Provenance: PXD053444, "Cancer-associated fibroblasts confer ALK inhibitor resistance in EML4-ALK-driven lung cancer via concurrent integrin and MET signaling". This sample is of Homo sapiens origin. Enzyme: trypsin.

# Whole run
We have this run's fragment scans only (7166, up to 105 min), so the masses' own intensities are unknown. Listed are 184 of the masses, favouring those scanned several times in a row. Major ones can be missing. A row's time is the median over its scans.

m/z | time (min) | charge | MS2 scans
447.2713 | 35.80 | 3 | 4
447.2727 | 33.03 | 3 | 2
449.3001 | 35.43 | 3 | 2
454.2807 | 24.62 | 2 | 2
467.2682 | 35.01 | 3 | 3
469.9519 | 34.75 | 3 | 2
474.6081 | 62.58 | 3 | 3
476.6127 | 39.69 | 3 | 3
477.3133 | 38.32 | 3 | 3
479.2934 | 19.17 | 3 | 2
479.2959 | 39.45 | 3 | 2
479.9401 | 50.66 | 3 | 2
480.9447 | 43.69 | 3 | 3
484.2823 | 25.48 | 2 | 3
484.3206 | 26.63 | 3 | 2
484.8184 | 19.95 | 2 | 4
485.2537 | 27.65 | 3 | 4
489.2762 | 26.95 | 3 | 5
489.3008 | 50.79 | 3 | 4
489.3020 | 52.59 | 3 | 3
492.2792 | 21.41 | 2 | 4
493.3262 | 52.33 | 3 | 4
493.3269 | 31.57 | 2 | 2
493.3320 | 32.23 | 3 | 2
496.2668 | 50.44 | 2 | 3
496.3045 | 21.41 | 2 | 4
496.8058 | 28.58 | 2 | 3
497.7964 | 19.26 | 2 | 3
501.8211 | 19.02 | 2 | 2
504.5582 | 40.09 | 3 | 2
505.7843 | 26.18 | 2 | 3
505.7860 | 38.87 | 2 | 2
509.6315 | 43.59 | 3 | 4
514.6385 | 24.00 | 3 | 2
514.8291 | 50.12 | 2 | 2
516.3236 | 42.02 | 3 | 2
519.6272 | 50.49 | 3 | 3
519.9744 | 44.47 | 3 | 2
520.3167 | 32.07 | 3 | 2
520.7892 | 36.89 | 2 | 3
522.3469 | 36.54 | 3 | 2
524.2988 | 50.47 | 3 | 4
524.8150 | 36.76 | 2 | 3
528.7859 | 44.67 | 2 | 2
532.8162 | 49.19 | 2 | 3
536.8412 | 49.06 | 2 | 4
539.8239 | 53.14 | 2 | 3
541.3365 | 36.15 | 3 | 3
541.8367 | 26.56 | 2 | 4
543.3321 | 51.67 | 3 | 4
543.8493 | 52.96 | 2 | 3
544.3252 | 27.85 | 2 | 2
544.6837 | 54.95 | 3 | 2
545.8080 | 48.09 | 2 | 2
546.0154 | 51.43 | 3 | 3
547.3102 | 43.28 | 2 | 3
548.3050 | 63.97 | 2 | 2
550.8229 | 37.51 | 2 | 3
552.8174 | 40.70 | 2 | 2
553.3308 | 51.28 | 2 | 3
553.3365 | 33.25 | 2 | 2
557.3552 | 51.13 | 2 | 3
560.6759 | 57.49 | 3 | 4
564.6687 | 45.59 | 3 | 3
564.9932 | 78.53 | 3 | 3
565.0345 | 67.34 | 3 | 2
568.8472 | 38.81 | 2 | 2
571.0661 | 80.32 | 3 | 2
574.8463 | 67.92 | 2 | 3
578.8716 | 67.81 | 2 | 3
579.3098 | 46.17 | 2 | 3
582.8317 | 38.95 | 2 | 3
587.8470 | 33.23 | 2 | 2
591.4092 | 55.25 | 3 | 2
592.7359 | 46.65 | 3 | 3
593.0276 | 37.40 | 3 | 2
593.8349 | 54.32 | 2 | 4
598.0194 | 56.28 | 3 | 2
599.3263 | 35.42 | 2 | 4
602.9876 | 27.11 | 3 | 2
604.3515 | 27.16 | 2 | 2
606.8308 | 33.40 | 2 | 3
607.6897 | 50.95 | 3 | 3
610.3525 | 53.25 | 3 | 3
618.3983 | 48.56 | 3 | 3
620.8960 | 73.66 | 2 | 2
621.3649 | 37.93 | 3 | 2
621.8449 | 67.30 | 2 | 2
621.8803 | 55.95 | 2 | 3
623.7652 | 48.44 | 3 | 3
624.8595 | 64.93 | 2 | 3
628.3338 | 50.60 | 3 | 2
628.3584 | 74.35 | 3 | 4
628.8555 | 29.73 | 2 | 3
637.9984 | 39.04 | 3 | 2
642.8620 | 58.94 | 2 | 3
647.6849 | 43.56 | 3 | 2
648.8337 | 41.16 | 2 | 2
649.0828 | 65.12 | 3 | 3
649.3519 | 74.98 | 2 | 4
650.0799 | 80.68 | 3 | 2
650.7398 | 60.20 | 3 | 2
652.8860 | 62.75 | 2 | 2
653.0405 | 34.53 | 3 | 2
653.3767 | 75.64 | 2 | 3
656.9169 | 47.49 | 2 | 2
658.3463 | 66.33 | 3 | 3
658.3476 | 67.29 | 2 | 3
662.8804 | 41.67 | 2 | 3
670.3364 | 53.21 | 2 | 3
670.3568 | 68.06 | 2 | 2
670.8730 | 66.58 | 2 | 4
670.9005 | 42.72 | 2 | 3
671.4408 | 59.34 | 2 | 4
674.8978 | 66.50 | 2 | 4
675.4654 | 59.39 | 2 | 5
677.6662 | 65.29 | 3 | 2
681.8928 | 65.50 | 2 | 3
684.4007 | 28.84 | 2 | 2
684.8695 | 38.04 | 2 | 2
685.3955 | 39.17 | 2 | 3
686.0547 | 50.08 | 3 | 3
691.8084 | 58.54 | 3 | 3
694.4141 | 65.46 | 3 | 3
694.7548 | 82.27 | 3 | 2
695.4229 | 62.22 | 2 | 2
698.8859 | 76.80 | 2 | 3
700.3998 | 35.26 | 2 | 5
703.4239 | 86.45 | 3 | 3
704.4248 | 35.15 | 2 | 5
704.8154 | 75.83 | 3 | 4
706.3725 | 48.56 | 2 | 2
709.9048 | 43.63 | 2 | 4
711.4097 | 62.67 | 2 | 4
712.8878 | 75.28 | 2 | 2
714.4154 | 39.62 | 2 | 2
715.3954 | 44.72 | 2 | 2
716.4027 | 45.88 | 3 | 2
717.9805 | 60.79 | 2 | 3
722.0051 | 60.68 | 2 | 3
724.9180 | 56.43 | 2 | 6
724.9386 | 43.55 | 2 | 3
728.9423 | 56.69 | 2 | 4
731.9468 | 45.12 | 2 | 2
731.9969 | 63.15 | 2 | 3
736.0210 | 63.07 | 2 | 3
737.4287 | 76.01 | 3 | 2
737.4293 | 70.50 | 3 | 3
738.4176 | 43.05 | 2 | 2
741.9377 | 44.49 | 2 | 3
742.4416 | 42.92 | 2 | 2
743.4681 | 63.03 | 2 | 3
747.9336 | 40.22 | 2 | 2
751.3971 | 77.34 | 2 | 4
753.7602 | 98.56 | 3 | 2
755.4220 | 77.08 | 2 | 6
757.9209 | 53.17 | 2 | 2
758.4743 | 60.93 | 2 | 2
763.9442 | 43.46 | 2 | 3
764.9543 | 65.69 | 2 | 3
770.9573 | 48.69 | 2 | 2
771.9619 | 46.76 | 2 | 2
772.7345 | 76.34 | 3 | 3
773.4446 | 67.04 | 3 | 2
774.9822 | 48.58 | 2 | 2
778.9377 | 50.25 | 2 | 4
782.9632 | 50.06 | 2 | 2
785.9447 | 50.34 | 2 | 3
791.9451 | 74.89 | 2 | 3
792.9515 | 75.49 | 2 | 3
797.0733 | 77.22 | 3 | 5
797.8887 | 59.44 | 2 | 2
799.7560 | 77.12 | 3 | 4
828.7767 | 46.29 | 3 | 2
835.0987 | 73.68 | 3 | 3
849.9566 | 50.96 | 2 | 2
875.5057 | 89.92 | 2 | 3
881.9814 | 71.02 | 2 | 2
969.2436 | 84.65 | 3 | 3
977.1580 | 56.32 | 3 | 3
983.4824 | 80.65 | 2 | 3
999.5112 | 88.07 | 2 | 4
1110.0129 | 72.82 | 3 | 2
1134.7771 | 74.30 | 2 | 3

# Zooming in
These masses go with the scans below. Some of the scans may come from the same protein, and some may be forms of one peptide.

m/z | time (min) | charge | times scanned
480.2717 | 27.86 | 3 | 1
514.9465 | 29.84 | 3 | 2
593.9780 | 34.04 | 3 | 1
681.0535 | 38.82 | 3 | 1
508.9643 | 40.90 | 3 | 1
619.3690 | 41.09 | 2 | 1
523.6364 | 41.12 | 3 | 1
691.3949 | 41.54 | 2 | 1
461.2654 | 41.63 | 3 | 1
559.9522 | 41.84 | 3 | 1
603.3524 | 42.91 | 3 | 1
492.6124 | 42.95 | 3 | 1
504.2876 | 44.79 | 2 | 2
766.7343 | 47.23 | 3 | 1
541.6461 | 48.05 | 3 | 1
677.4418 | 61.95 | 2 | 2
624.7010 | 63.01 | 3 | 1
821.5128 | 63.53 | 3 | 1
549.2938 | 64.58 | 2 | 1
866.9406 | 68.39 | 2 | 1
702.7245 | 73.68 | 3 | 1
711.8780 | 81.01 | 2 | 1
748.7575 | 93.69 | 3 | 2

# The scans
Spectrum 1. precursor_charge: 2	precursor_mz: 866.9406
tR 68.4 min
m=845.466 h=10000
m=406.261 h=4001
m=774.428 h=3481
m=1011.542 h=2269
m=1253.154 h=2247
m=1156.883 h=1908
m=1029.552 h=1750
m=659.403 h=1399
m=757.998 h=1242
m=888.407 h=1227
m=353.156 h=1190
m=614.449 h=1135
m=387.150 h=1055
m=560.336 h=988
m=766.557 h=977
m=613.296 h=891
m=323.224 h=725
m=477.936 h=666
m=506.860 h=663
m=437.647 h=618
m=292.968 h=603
Hits:
1. [TMTpro]-TPGVDAPSWLEEQ, probability 0.99
Protein: Arfaptin-1 (ARFIP1, P53367)
Identified fragments: 888.41 = y7+ | 406.26 = b1+ | 560.34 = b3+ | 659.40 = b4+ | 774.43 = b5+ | 845.47 = b6+ | 1029.55 = b8+ | 387.15 = y3-H2O+ | 1011.54 = b8-H2O+ | 613.30 = PSWLE internal

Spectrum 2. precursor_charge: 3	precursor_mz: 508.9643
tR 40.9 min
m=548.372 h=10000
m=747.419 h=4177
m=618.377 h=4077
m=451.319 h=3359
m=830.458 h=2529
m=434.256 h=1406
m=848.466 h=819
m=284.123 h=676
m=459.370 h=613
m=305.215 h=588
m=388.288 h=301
Hits:
1. [TMTpro]-ELAETEPK[TMTpro], probability 0.99
Protein: Structural maintenance of chromosomes protein 3 (SMC3, Q9UQE7)
Identified fragments: 451.32 = y1+ | 548.37 = y2+ | 434.26 = b1+ | 618.38 = b3+ | 747.42 = b4+ | 848.47 = b5+ | 830.46 = b5-H2O+ | 305.22 = cleaved tag

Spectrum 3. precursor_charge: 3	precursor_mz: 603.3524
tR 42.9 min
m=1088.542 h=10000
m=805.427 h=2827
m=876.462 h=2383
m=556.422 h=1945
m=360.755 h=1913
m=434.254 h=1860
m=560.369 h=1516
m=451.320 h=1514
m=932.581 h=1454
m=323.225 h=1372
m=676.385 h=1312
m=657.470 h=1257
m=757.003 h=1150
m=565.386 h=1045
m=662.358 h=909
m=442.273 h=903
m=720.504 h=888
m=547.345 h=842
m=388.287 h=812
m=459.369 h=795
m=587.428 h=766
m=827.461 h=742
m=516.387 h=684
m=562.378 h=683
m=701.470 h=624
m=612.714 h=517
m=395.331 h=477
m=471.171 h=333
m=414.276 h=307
Hits:
1. [TMTpro]-EIEEAPDIRK[TMTpro], probability 0.99
Protein: RNA polymerase II subunit A C-terminal domain phosphatase (CTDP1, Q9Y5B0)
Identified fragments: 451.32 = y1+ | 720.50 = y3+ | 360.76 = y3++ | 932.58 = y5+ | 434.25 = b1+ | 547.35 = b2+ | 676.39 = b3+ | 805.43 = b4+ | 876.46 = b5+ | 1088.54 = b7+

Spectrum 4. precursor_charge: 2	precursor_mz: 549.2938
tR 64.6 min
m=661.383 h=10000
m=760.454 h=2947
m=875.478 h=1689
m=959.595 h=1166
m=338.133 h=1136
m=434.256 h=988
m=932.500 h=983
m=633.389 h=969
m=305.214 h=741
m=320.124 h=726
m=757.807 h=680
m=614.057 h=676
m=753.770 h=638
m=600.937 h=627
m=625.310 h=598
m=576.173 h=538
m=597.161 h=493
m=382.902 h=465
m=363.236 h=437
Hits:
1. [TMTpro]-ENLVDGF, probability 0.98
Protein: Negative elongation factor E (NELFE, P18615)
Identified fragments: 338.13 = y3+ | 434.26 = b1+ | 661.38 = b3+ | 760.45 = b4+ | 875.48 = b5+ | 932.50 = b6+ | 320.12 = y3-H2O+ | 633.39 = a3+ | 305.21 = cleaved tag

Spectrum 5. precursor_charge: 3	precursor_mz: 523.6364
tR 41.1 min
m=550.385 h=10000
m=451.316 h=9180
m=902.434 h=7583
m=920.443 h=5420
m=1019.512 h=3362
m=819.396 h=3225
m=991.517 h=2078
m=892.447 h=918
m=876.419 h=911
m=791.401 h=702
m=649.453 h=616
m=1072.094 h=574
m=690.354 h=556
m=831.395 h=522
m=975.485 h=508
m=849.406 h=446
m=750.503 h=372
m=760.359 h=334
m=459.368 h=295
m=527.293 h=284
Hits:
1. [TMTpro]-NPQEM[Oxidation]VVK[TMTpro], probability 0.90
Protein: Activating signal cointegrator 1 (TRIP4, Q15650)
Identified fragments: 451.32 = y1+ | 550.39 = y2+ | 649.45 = y3+ | 527.29 = y6++ | 920.44 = b5+ | 1019.51 = b6+ | 902.43 = b5-H2O+ | 892.45 = a5+ | 991.52 = a6+

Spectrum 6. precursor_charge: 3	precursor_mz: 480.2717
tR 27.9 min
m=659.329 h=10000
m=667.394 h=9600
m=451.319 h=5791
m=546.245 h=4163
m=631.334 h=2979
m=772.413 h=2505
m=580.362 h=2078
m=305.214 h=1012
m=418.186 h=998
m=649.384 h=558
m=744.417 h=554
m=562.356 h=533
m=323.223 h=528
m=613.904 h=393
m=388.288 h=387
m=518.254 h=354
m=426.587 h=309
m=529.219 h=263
Hits:
1. C[Carbamidomethyl]TRQIISEK[TMTpro], probability 0.99
Protein: Arfaptin-1 (ARFIP1, P53367)
Identified fragments: 451.32 = y1+ | 580.36 = y2+ | 667.39 = y3+ | 418.19 = b3+ | 546.25 = b4+ | 659.33 = b5+ | 772.41 = b6+ | 562.36 = y2-H2O+ | 649.38 = y3-H2O+ | 529.22 = b4-NH3+ | 631.33 = a5+ | 744.42 = a6+ | 305.21 = cleaved tag

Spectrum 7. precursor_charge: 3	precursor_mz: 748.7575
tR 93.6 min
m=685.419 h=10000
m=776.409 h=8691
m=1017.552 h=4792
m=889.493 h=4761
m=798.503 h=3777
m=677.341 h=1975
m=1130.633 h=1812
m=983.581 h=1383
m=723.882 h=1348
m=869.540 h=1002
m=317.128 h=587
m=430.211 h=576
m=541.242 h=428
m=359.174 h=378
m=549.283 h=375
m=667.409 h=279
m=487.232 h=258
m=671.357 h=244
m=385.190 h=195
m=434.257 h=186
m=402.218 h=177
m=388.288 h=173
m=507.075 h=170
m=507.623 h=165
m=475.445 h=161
Hits:
1. [TMTpro]-EDQVIQLMNAIFSK[TMTpro], probability 0.99
Protein: Dolichyl-diphosphooligosaccharide--protein glycosyltransferase subunit 2 (RPN2, P04844)
Identified fragments: 685.42 = y3+ | 798.50 = y4+ | 869.54 = y5+ | 983.58 = y6+ | 434.26 = b1+ | 549.28 = b2+ | 677.34 = b3+ | 776.41 = b4+ | 889.49 = b5+ | 1017.55 = b6+ | 1130.63 = b7+ | 667.41 = y3-H2O+ | 317.13 = MNA internal | 359.17 = LMN internal | 430.21 = LMNA internal | 487.23 = QLMN internal

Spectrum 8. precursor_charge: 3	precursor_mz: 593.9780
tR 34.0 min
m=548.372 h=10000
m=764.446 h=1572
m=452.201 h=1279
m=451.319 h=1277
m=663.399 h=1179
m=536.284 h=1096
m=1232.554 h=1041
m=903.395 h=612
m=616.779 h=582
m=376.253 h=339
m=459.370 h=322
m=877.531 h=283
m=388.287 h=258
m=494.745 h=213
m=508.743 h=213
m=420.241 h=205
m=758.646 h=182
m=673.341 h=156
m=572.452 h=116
Hits:
1. [TMTpro]-AC[Carbamidomethyl]HDDITDPK[TMTpro], probability 0.99
Protein: Calcium-activated potassium channel subunit alpha-1 (KCNMA1, Q12791)
Identified fragments: 451.32 = y1+ | 548.37 = y2+ | 663.40 = y3+ | 764.45 = y4+ | 877.53 = y5+ | 376.25 = b1+ | 536.28 = b2+ | 673.34 = b3+ | 903.40 = b5+ | 452.20 = b5++ | 508.74 = b6++ | 1232.55 = b8+ | 616.78 = b8++

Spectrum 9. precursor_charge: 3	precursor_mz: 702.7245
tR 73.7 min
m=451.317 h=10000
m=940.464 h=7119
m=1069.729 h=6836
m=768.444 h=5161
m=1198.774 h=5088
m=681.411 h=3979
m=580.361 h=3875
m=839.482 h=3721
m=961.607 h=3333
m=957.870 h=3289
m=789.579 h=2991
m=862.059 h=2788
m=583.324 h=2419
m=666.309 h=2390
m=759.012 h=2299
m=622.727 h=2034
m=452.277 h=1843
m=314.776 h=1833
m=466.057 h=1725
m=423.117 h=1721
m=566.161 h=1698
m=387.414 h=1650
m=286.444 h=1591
Hits:
1. [TMTpro]-FMWGNLTLASTEK[TMTpro], probability 0.99
Protein: Next to BRCA1 gene 1 protein (NBR1, Q14596)
Identified fragments: 451.32 = y1+ | 580.36 = y2+ | 681.41 = y3+ | 768.44 = y4+ | 839.48 = y5+ | 452.28 = b1+ | 583.32 = b2+ | 940.46 = b5+

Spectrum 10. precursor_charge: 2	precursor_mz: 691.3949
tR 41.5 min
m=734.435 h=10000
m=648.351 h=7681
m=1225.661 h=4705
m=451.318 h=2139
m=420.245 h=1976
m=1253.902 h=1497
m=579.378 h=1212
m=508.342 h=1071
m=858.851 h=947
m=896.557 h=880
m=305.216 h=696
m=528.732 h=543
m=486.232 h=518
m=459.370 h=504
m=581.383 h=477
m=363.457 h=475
Hits:
1. [TMTpro]-DIDPEGK[TMTpro], probability 0.85
Protein: DNA-directed RNA polymerases I, II, and III subunit RPABC3 (POLR2H, P52434)
Identified fragments: 451.32 = y1+ | 508.34 = y2+ | 734.44 = y4+ | 420.25 = b1+ | 648.35 = b3+ | 305.22 = cleaved tag

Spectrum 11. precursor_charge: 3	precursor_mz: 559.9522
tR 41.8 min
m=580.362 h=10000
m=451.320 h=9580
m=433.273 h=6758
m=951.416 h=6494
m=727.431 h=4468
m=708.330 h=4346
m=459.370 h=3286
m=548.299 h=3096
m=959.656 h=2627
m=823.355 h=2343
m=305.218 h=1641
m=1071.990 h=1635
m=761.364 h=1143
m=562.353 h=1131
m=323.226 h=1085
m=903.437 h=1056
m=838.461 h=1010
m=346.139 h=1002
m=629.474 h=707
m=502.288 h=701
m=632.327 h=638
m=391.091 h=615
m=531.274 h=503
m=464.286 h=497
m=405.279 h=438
Hits:
1. [TMTpro]-QN[Deamidated]C[Carbamidomethyl]DQFEK[TMTpro], probability 0.99
Protein: Albumin (ALB, P02769, Bos taurus), a common contaminant
Identified fragments: 451.32 = y1+ | 580.36 = y2+ | 727.43 = y3+ | 433.27 = b1+ | 548.30 = b2+ | 708.33 = b3+ | 823.36 = b4+ | 951.42 = b5+ | 562.35 = y2-H2O+ | 838.46 = y4-NH3+ | 531.27 = b2-NH3+ | 405.28 = a1+ | 391.09 = N[Deamidated]C[Carbamidomethyl]D internal

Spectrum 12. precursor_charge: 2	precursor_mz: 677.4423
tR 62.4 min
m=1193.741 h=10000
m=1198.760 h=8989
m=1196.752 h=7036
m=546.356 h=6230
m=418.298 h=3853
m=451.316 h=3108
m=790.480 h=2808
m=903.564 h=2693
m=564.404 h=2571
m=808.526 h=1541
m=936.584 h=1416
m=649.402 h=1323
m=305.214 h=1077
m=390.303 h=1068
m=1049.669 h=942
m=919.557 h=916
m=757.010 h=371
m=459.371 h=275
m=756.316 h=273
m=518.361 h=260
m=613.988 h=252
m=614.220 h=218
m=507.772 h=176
Hits:
1. [TMTpro]-LAGPFLK[TMTpro], probability 0.90
Protein: F-BAR and double SH3 domains protein 1 (FCHSD1, Q86WN1)
Identified fragments: 451.32 = y1+ | 564.40 = y2+ | 808.53 = y4+ | 936.58 = y6+ | 418.30 = b1+ | 546.36 = b3+ | 790.48 = b5+ | 903.56 = b6+ | 919.56 = y6-NH3+ | 390.30 = a1+ | 518.36 = a3+ | 305.21 = cleaved tag

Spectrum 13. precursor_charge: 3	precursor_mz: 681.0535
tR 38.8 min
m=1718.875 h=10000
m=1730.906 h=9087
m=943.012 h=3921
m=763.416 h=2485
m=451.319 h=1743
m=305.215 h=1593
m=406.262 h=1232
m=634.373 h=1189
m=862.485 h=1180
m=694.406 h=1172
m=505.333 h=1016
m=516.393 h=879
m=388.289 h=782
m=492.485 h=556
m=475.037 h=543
Hits:
1. [TMTpro]-TVEEVTVERNEK[TMTpro], probability 0.98
Protein: Tight junction protein 1 (TJP1, Q07157)
Identified fragments: 451.32 = y1+ | 694.41 = y3+ | 406.26 = b1+ | 505.33 = b2+ | 634.37 = b3+ | 763.42 = b4+ | 862.49 = b5+ | 305.22 = cleaved tag

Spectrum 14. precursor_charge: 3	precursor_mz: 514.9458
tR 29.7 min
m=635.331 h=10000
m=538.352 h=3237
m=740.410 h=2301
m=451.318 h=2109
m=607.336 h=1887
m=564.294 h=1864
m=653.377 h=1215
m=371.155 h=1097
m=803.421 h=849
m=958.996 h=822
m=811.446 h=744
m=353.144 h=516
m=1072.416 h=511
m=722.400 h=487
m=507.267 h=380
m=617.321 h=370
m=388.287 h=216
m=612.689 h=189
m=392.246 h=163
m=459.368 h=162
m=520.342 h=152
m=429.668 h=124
Hits:
1. [TMTpro]-SDGAPASDSK[TMTpro], probability 0.99
Protein: Brain acid soluble protein 1 (BASP1, P80723)
Identified fragments: 451.32 = y1+ | 538.35 = y2+ | 653.38 = y3+ | 740.41 = y4+ | 811.45 = y5+ | 392.25 = b1+ | 507.27 = b2+ | 564.29 = b3+ | 635.33 = b4+ | 803.42 = b6+ | 520.34 = y2-H2O+ | 722.40 = y4-H2O+ | 617.32 = b4-H2O+ | 607.34 = a4+ | 371.16 = PASD internal

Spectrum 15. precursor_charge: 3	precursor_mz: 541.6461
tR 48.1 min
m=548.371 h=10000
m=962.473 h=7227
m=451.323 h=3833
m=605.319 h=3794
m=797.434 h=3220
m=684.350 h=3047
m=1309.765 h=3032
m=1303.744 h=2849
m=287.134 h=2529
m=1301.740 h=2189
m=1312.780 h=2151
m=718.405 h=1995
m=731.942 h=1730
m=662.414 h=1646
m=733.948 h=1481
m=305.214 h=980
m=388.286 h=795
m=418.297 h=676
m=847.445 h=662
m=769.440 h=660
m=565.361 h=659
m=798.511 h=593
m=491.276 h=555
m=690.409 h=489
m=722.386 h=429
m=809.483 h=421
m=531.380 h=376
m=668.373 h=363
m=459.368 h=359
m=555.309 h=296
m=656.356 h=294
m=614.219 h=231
Hits:
1. [TMTpro]-GENIEDIPK[TMTpro], probability 0.99
Protein: Coiled-coil domain-containing protein 25 (CCDC25, Q86WR0)
Identified fragments: 451.32 = y1+ | 548.37 = y2+ | 491.28 = b2+ | 605.32 = b3+ | 718.41 = b4+ | 847.45 = b5+ | 962.47 = b6+ | 690.41 = a4+ | 305.21 = cleaved tag

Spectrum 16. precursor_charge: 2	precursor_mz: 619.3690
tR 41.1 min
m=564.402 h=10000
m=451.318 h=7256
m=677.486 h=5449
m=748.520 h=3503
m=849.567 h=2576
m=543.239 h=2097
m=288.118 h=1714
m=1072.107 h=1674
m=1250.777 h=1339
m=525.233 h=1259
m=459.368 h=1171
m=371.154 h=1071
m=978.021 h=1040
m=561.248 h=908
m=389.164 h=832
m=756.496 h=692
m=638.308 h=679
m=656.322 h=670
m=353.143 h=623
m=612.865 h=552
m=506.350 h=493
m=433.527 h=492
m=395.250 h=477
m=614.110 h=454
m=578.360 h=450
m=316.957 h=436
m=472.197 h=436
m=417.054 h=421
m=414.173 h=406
Hits:
1. TDATTAIIK[TMTpro], probability 0.99
Protein: E3 ubiquitin-protein ligase HUWE1 (HUWE1, Q7Z6Z7)
Identified fragments: 451.32 = y1+ | 564.40 = y2+ | 677.49 = y3+ | 748.52 = y4+ | 849.57 = y5+ | 288.12 = b3+ | 389.16 = b4+ | 561.25 = b6+ | 371.15 = b4-H2O+ | 472.20 = b5-H2O+ | 543.24 = b6-H2O+ | 656.32 = b7-H2O+

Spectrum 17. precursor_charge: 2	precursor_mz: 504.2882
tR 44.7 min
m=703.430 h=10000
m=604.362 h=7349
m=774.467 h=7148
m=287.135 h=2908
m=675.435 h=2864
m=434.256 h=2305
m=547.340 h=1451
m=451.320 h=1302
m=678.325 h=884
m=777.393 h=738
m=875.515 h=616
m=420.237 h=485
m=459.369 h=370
Hits:
1. [TMTpro]-ELGVATN, probability 0.99
Protein: Bifunctional methylenetetrahydrofolate dehydrogenase/cyclohydrolase, mitochondrial (MTHFD2, P13995)
Identified fragments: 434.26 = b1+ | 547.34 = b2+ | 604.36 = b3+ | 703.43 = b4+ | 774.47 = b5+ | 875.52 = b6+ | 287.14 = y3-H2O+ | 675.44 = a4+

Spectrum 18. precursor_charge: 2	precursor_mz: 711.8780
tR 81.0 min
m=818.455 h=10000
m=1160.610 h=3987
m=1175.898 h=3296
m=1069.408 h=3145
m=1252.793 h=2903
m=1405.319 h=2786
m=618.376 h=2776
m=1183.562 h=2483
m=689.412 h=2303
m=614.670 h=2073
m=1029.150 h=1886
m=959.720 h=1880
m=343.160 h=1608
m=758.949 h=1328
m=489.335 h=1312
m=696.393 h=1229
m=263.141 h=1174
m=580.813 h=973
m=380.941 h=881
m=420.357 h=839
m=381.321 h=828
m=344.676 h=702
Hits:
1. [TMTpro]-ALEAELNDLM, probability 0.99
Protein: RNA polymerase II subunit A C-terminal domain phosphatase (CTDP1, Q9Y5B0)
Identified fragments: 263.14 = y2+ | 489.34 = b2+ | 618.38 = b3+ | 689.41 = b4+ | 818.46 = b5+ | 1160.61 = b8+ | 343.16 = LND internal

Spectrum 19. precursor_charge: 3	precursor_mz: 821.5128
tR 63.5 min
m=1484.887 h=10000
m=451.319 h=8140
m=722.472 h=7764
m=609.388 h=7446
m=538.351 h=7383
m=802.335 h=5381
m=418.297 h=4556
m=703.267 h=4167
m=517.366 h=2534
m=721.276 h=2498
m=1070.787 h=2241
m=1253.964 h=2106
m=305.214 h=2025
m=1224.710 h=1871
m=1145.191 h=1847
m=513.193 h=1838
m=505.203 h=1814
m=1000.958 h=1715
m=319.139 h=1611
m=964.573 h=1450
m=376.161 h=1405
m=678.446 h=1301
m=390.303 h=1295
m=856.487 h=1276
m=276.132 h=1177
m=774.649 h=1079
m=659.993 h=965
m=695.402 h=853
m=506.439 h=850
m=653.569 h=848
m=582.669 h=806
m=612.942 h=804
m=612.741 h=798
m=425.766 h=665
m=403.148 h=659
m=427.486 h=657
Hits: unidentified

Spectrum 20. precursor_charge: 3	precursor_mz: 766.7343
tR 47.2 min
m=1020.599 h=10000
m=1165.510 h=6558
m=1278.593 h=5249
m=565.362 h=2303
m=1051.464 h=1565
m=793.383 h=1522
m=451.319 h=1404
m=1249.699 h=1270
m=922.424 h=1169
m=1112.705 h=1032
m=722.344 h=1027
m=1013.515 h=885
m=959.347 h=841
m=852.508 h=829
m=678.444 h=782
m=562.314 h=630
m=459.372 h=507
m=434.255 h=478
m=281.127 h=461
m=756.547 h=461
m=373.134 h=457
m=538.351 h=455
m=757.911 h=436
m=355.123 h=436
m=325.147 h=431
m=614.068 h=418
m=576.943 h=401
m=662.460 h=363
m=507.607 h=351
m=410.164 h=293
Hits:
1. [TMTpro]-EQC[Carbamidomethyl]AEENIPASSLNK[TMTpro], probability 0.99
Protein: Integrator complex subunit 6 (INTS6, Q9UL03)
Identified fragments: 451.32 = y1+ | 565.36 = y2+ | 678.44 = y3+ | 852.51 = y5+ | 1020.60 = y7+ | 434.26 = b1+ | 562.31 = b2+ | 722.34 = b3+ | 793.38 = b4+ | 922.42 = b5+ | 1051.46 = b6+ | 1165.51 = b7+ | 1278.59 = b8+ | 355.12 = EEN-H2O internal | 373.13 = EEN internal

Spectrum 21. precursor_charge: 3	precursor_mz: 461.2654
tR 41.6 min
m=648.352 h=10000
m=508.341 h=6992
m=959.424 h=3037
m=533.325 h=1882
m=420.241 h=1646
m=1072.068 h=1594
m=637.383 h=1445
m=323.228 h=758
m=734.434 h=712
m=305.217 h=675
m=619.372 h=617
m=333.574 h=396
Same neutral mass as scan 10, in a different charge state and at about the same time. The peaks in common include that scan's b1+, b3+, y2+ and y4+.
Hits:
1. [TMTpro]-DIDPEGK[TMTpro], probability 0.99
Protein: DNA-directed RNA polymerases I, II, and III subunit RPABC3 (POLR2H, P52434)
Identified fragments: 508.34 = y2+ | 637.38 = y3+ | 734.43 = y4+ | 420.24 = b1+ | 533.33 = b2+ | 648.35 = b3+ | 619.37 = y3-H2O+

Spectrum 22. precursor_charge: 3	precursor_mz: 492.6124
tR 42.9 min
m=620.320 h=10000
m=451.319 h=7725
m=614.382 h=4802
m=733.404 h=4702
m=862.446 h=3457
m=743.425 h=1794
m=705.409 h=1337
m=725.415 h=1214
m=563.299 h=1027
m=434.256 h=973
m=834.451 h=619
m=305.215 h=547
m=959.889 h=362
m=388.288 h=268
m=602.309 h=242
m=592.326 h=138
Hits:
1. [TMTpro]-EEGIEYK[TMTpro], probability 0.99
Protein: Dihydrolipoyl dehydrogenase, mitochondrial (DLD, P09622)
Identified fragments: 451.32 = y1+ | 614.38 = y2+ | 743.43 = y3+ | 434.26 = b1+ | 563.30 = b2+ | 620.32 = b3+ | 733.40 = b4+ | 862.45 = b5+ | 725.42 = y3-H2O+ | 602.31 = b3-H2O+ | 592.33 = a3+ | 705.41 = a4+ | 834.45 = a5+ | 305.22 = cleaved tag

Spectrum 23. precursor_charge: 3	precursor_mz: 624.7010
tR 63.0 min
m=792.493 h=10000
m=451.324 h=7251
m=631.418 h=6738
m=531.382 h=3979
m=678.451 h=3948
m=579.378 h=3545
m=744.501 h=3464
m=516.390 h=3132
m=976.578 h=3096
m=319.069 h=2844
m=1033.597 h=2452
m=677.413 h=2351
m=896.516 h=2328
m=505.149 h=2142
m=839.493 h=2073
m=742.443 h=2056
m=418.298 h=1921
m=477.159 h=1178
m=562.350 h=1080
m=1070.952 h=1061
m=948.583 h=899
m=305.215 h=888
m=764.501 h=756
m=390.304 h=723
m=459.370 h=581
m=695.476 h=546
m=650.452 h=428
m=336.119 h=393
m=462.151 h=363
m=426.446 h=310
Hits:
1. [TMTpro]-LLFNPSGPYQK[TMTpro], probability 0.99
Protein: Chemokine-like factor (CKLF, Q9UBR5)
Identified fragments: 451.32 = y1+ | 579.38 = y2+ | 742.44 = y3+ | 839.49 = y4+ | 896.52 = y5+ | 418.30 = b1+ | 531.38 = b2+ | 678.45 = b3+ | 792.49 = b4+ | 976.58 = b6+ | 1033.60 = b7+ | 562.35 = y2-NH3+ | 390.30 = a1+ | 650.45 = a3+ | 764.50 = a4+ | 948.58 = a6+ | 305.22 = cleaved tag

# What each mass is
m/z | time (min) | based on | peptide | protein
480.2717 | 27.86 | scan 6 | C[Carbamidomethyl]TRQIISEK[TMTpro] | ARFIP1
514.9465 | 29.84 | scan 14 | [TMTpro]-SDGAPASDSK[TMTpro] | BASP1
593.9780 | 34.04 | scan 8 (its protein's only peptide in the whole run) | [TMTpro]-AC[Carbamidomethyl]HDDITDPK[TMTpro] | KCNMA1 (rests on one peptide)
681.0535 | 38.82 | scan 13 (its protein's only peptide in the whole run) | [TMTpro]-TVEEVTVERNEK[TMTpro] | TJP1 (rests on one peptide)
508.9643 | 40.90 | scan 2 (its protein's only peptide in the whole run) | [TMTpro]-ELAETEPK[TMTpro] | SMC3 (rests on one peptide)
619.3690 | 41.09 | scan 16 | TDATTAIIK[TMTpro] | HUWE1
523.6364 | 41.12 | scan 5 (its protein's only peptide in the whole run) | [TMTpro]-NPQEM[Oxidation]VVK[TMTpro] | TRIP4 (rests on one peptide)
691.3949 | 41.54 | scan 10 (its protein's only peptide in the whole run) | [TMTpro]-DIDPEGK[TMTpro] | POLR2H (rests on one peptide)
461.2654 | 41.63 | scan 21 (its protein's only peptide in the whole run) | [TMTpro]-DIDPEGK[TMTpro] | POLR2H (rests on one peptide)
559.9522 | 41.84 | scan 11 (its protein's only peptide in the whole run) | [TMTpro]-QN[Deamidated]C[Carbamidomethyl]DQFEK[TMTpro] | ALB of Bos taurus, a contaminant (rests on one peptide)
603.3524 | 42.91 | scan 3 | [TMTpro]-EIEEAPDIRK[TMTpro] | CTDP1
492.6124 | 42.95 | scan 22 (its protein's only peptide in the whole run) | [TMTpro]-EEGIEYK[TMTpro] | DLD (rests on one peptide)
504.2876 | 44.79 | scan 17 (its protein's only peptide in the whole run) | [TMTpro]-ELGVATN | MTHFD2 (rests on one peptide)
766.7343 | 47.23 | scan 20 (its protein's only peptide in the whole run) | [TMTpro]-EQC[Carbamidomethyl]AEENIPASSLNK[TMTpro] | INTS6 (rests on one peptide)
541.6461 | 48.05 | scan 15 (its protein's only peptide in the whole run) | [TMTpro]-GENIEDIPK[TMTpro] | CCDC25 (rests on one peptide)
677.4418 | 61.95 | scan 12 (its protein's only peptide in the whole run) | [TMTpro]-LAGPFLK[TMTpro] | FCHSD1 (rests on one peptide)
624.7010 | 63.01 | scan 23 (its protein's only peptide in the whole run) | [TMTpro]-LLFNPSGPYQK[TMTpro] | CKLF (rests on one peptide)
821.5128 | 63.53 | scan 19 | no label | -
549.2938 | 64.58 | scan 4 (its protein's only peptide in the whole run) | [TMTpro]-ENLVDGF | NELFE (rests on one peptide)
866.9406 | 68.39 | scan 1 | [TMTpro]-TPGVDAPSWLEEQ | ARFIP1
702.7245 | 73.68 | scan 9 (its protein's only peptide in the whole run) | [TMTpro]-FMWGNLTLASTEK[TMTpro] | NBR1 (rests on one peptide)
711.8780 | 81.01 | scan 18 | [TMTpro]-ALEAELNDLM | CTDP1
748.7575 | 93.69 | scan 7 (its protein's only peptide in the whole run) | [TMTpro]-EDQVIQLMNAIFSK[TMTpro] | RPN2 (rests on one peptide)

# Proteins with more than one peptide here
- Scans 1 and 6: 2 peptides of Arfaptin-1 (ARFIP1, P53367). These scans cover residues 138-146 and 361-373 of its 373 residues.
- Scans 3 and 18: 2 peptides of RNA polymerase II subunit A C-terminal domain phosphatase (CTDP1, Q9Y5B0). These scans cover residues 615-624 and 952-961 of its 961 residues.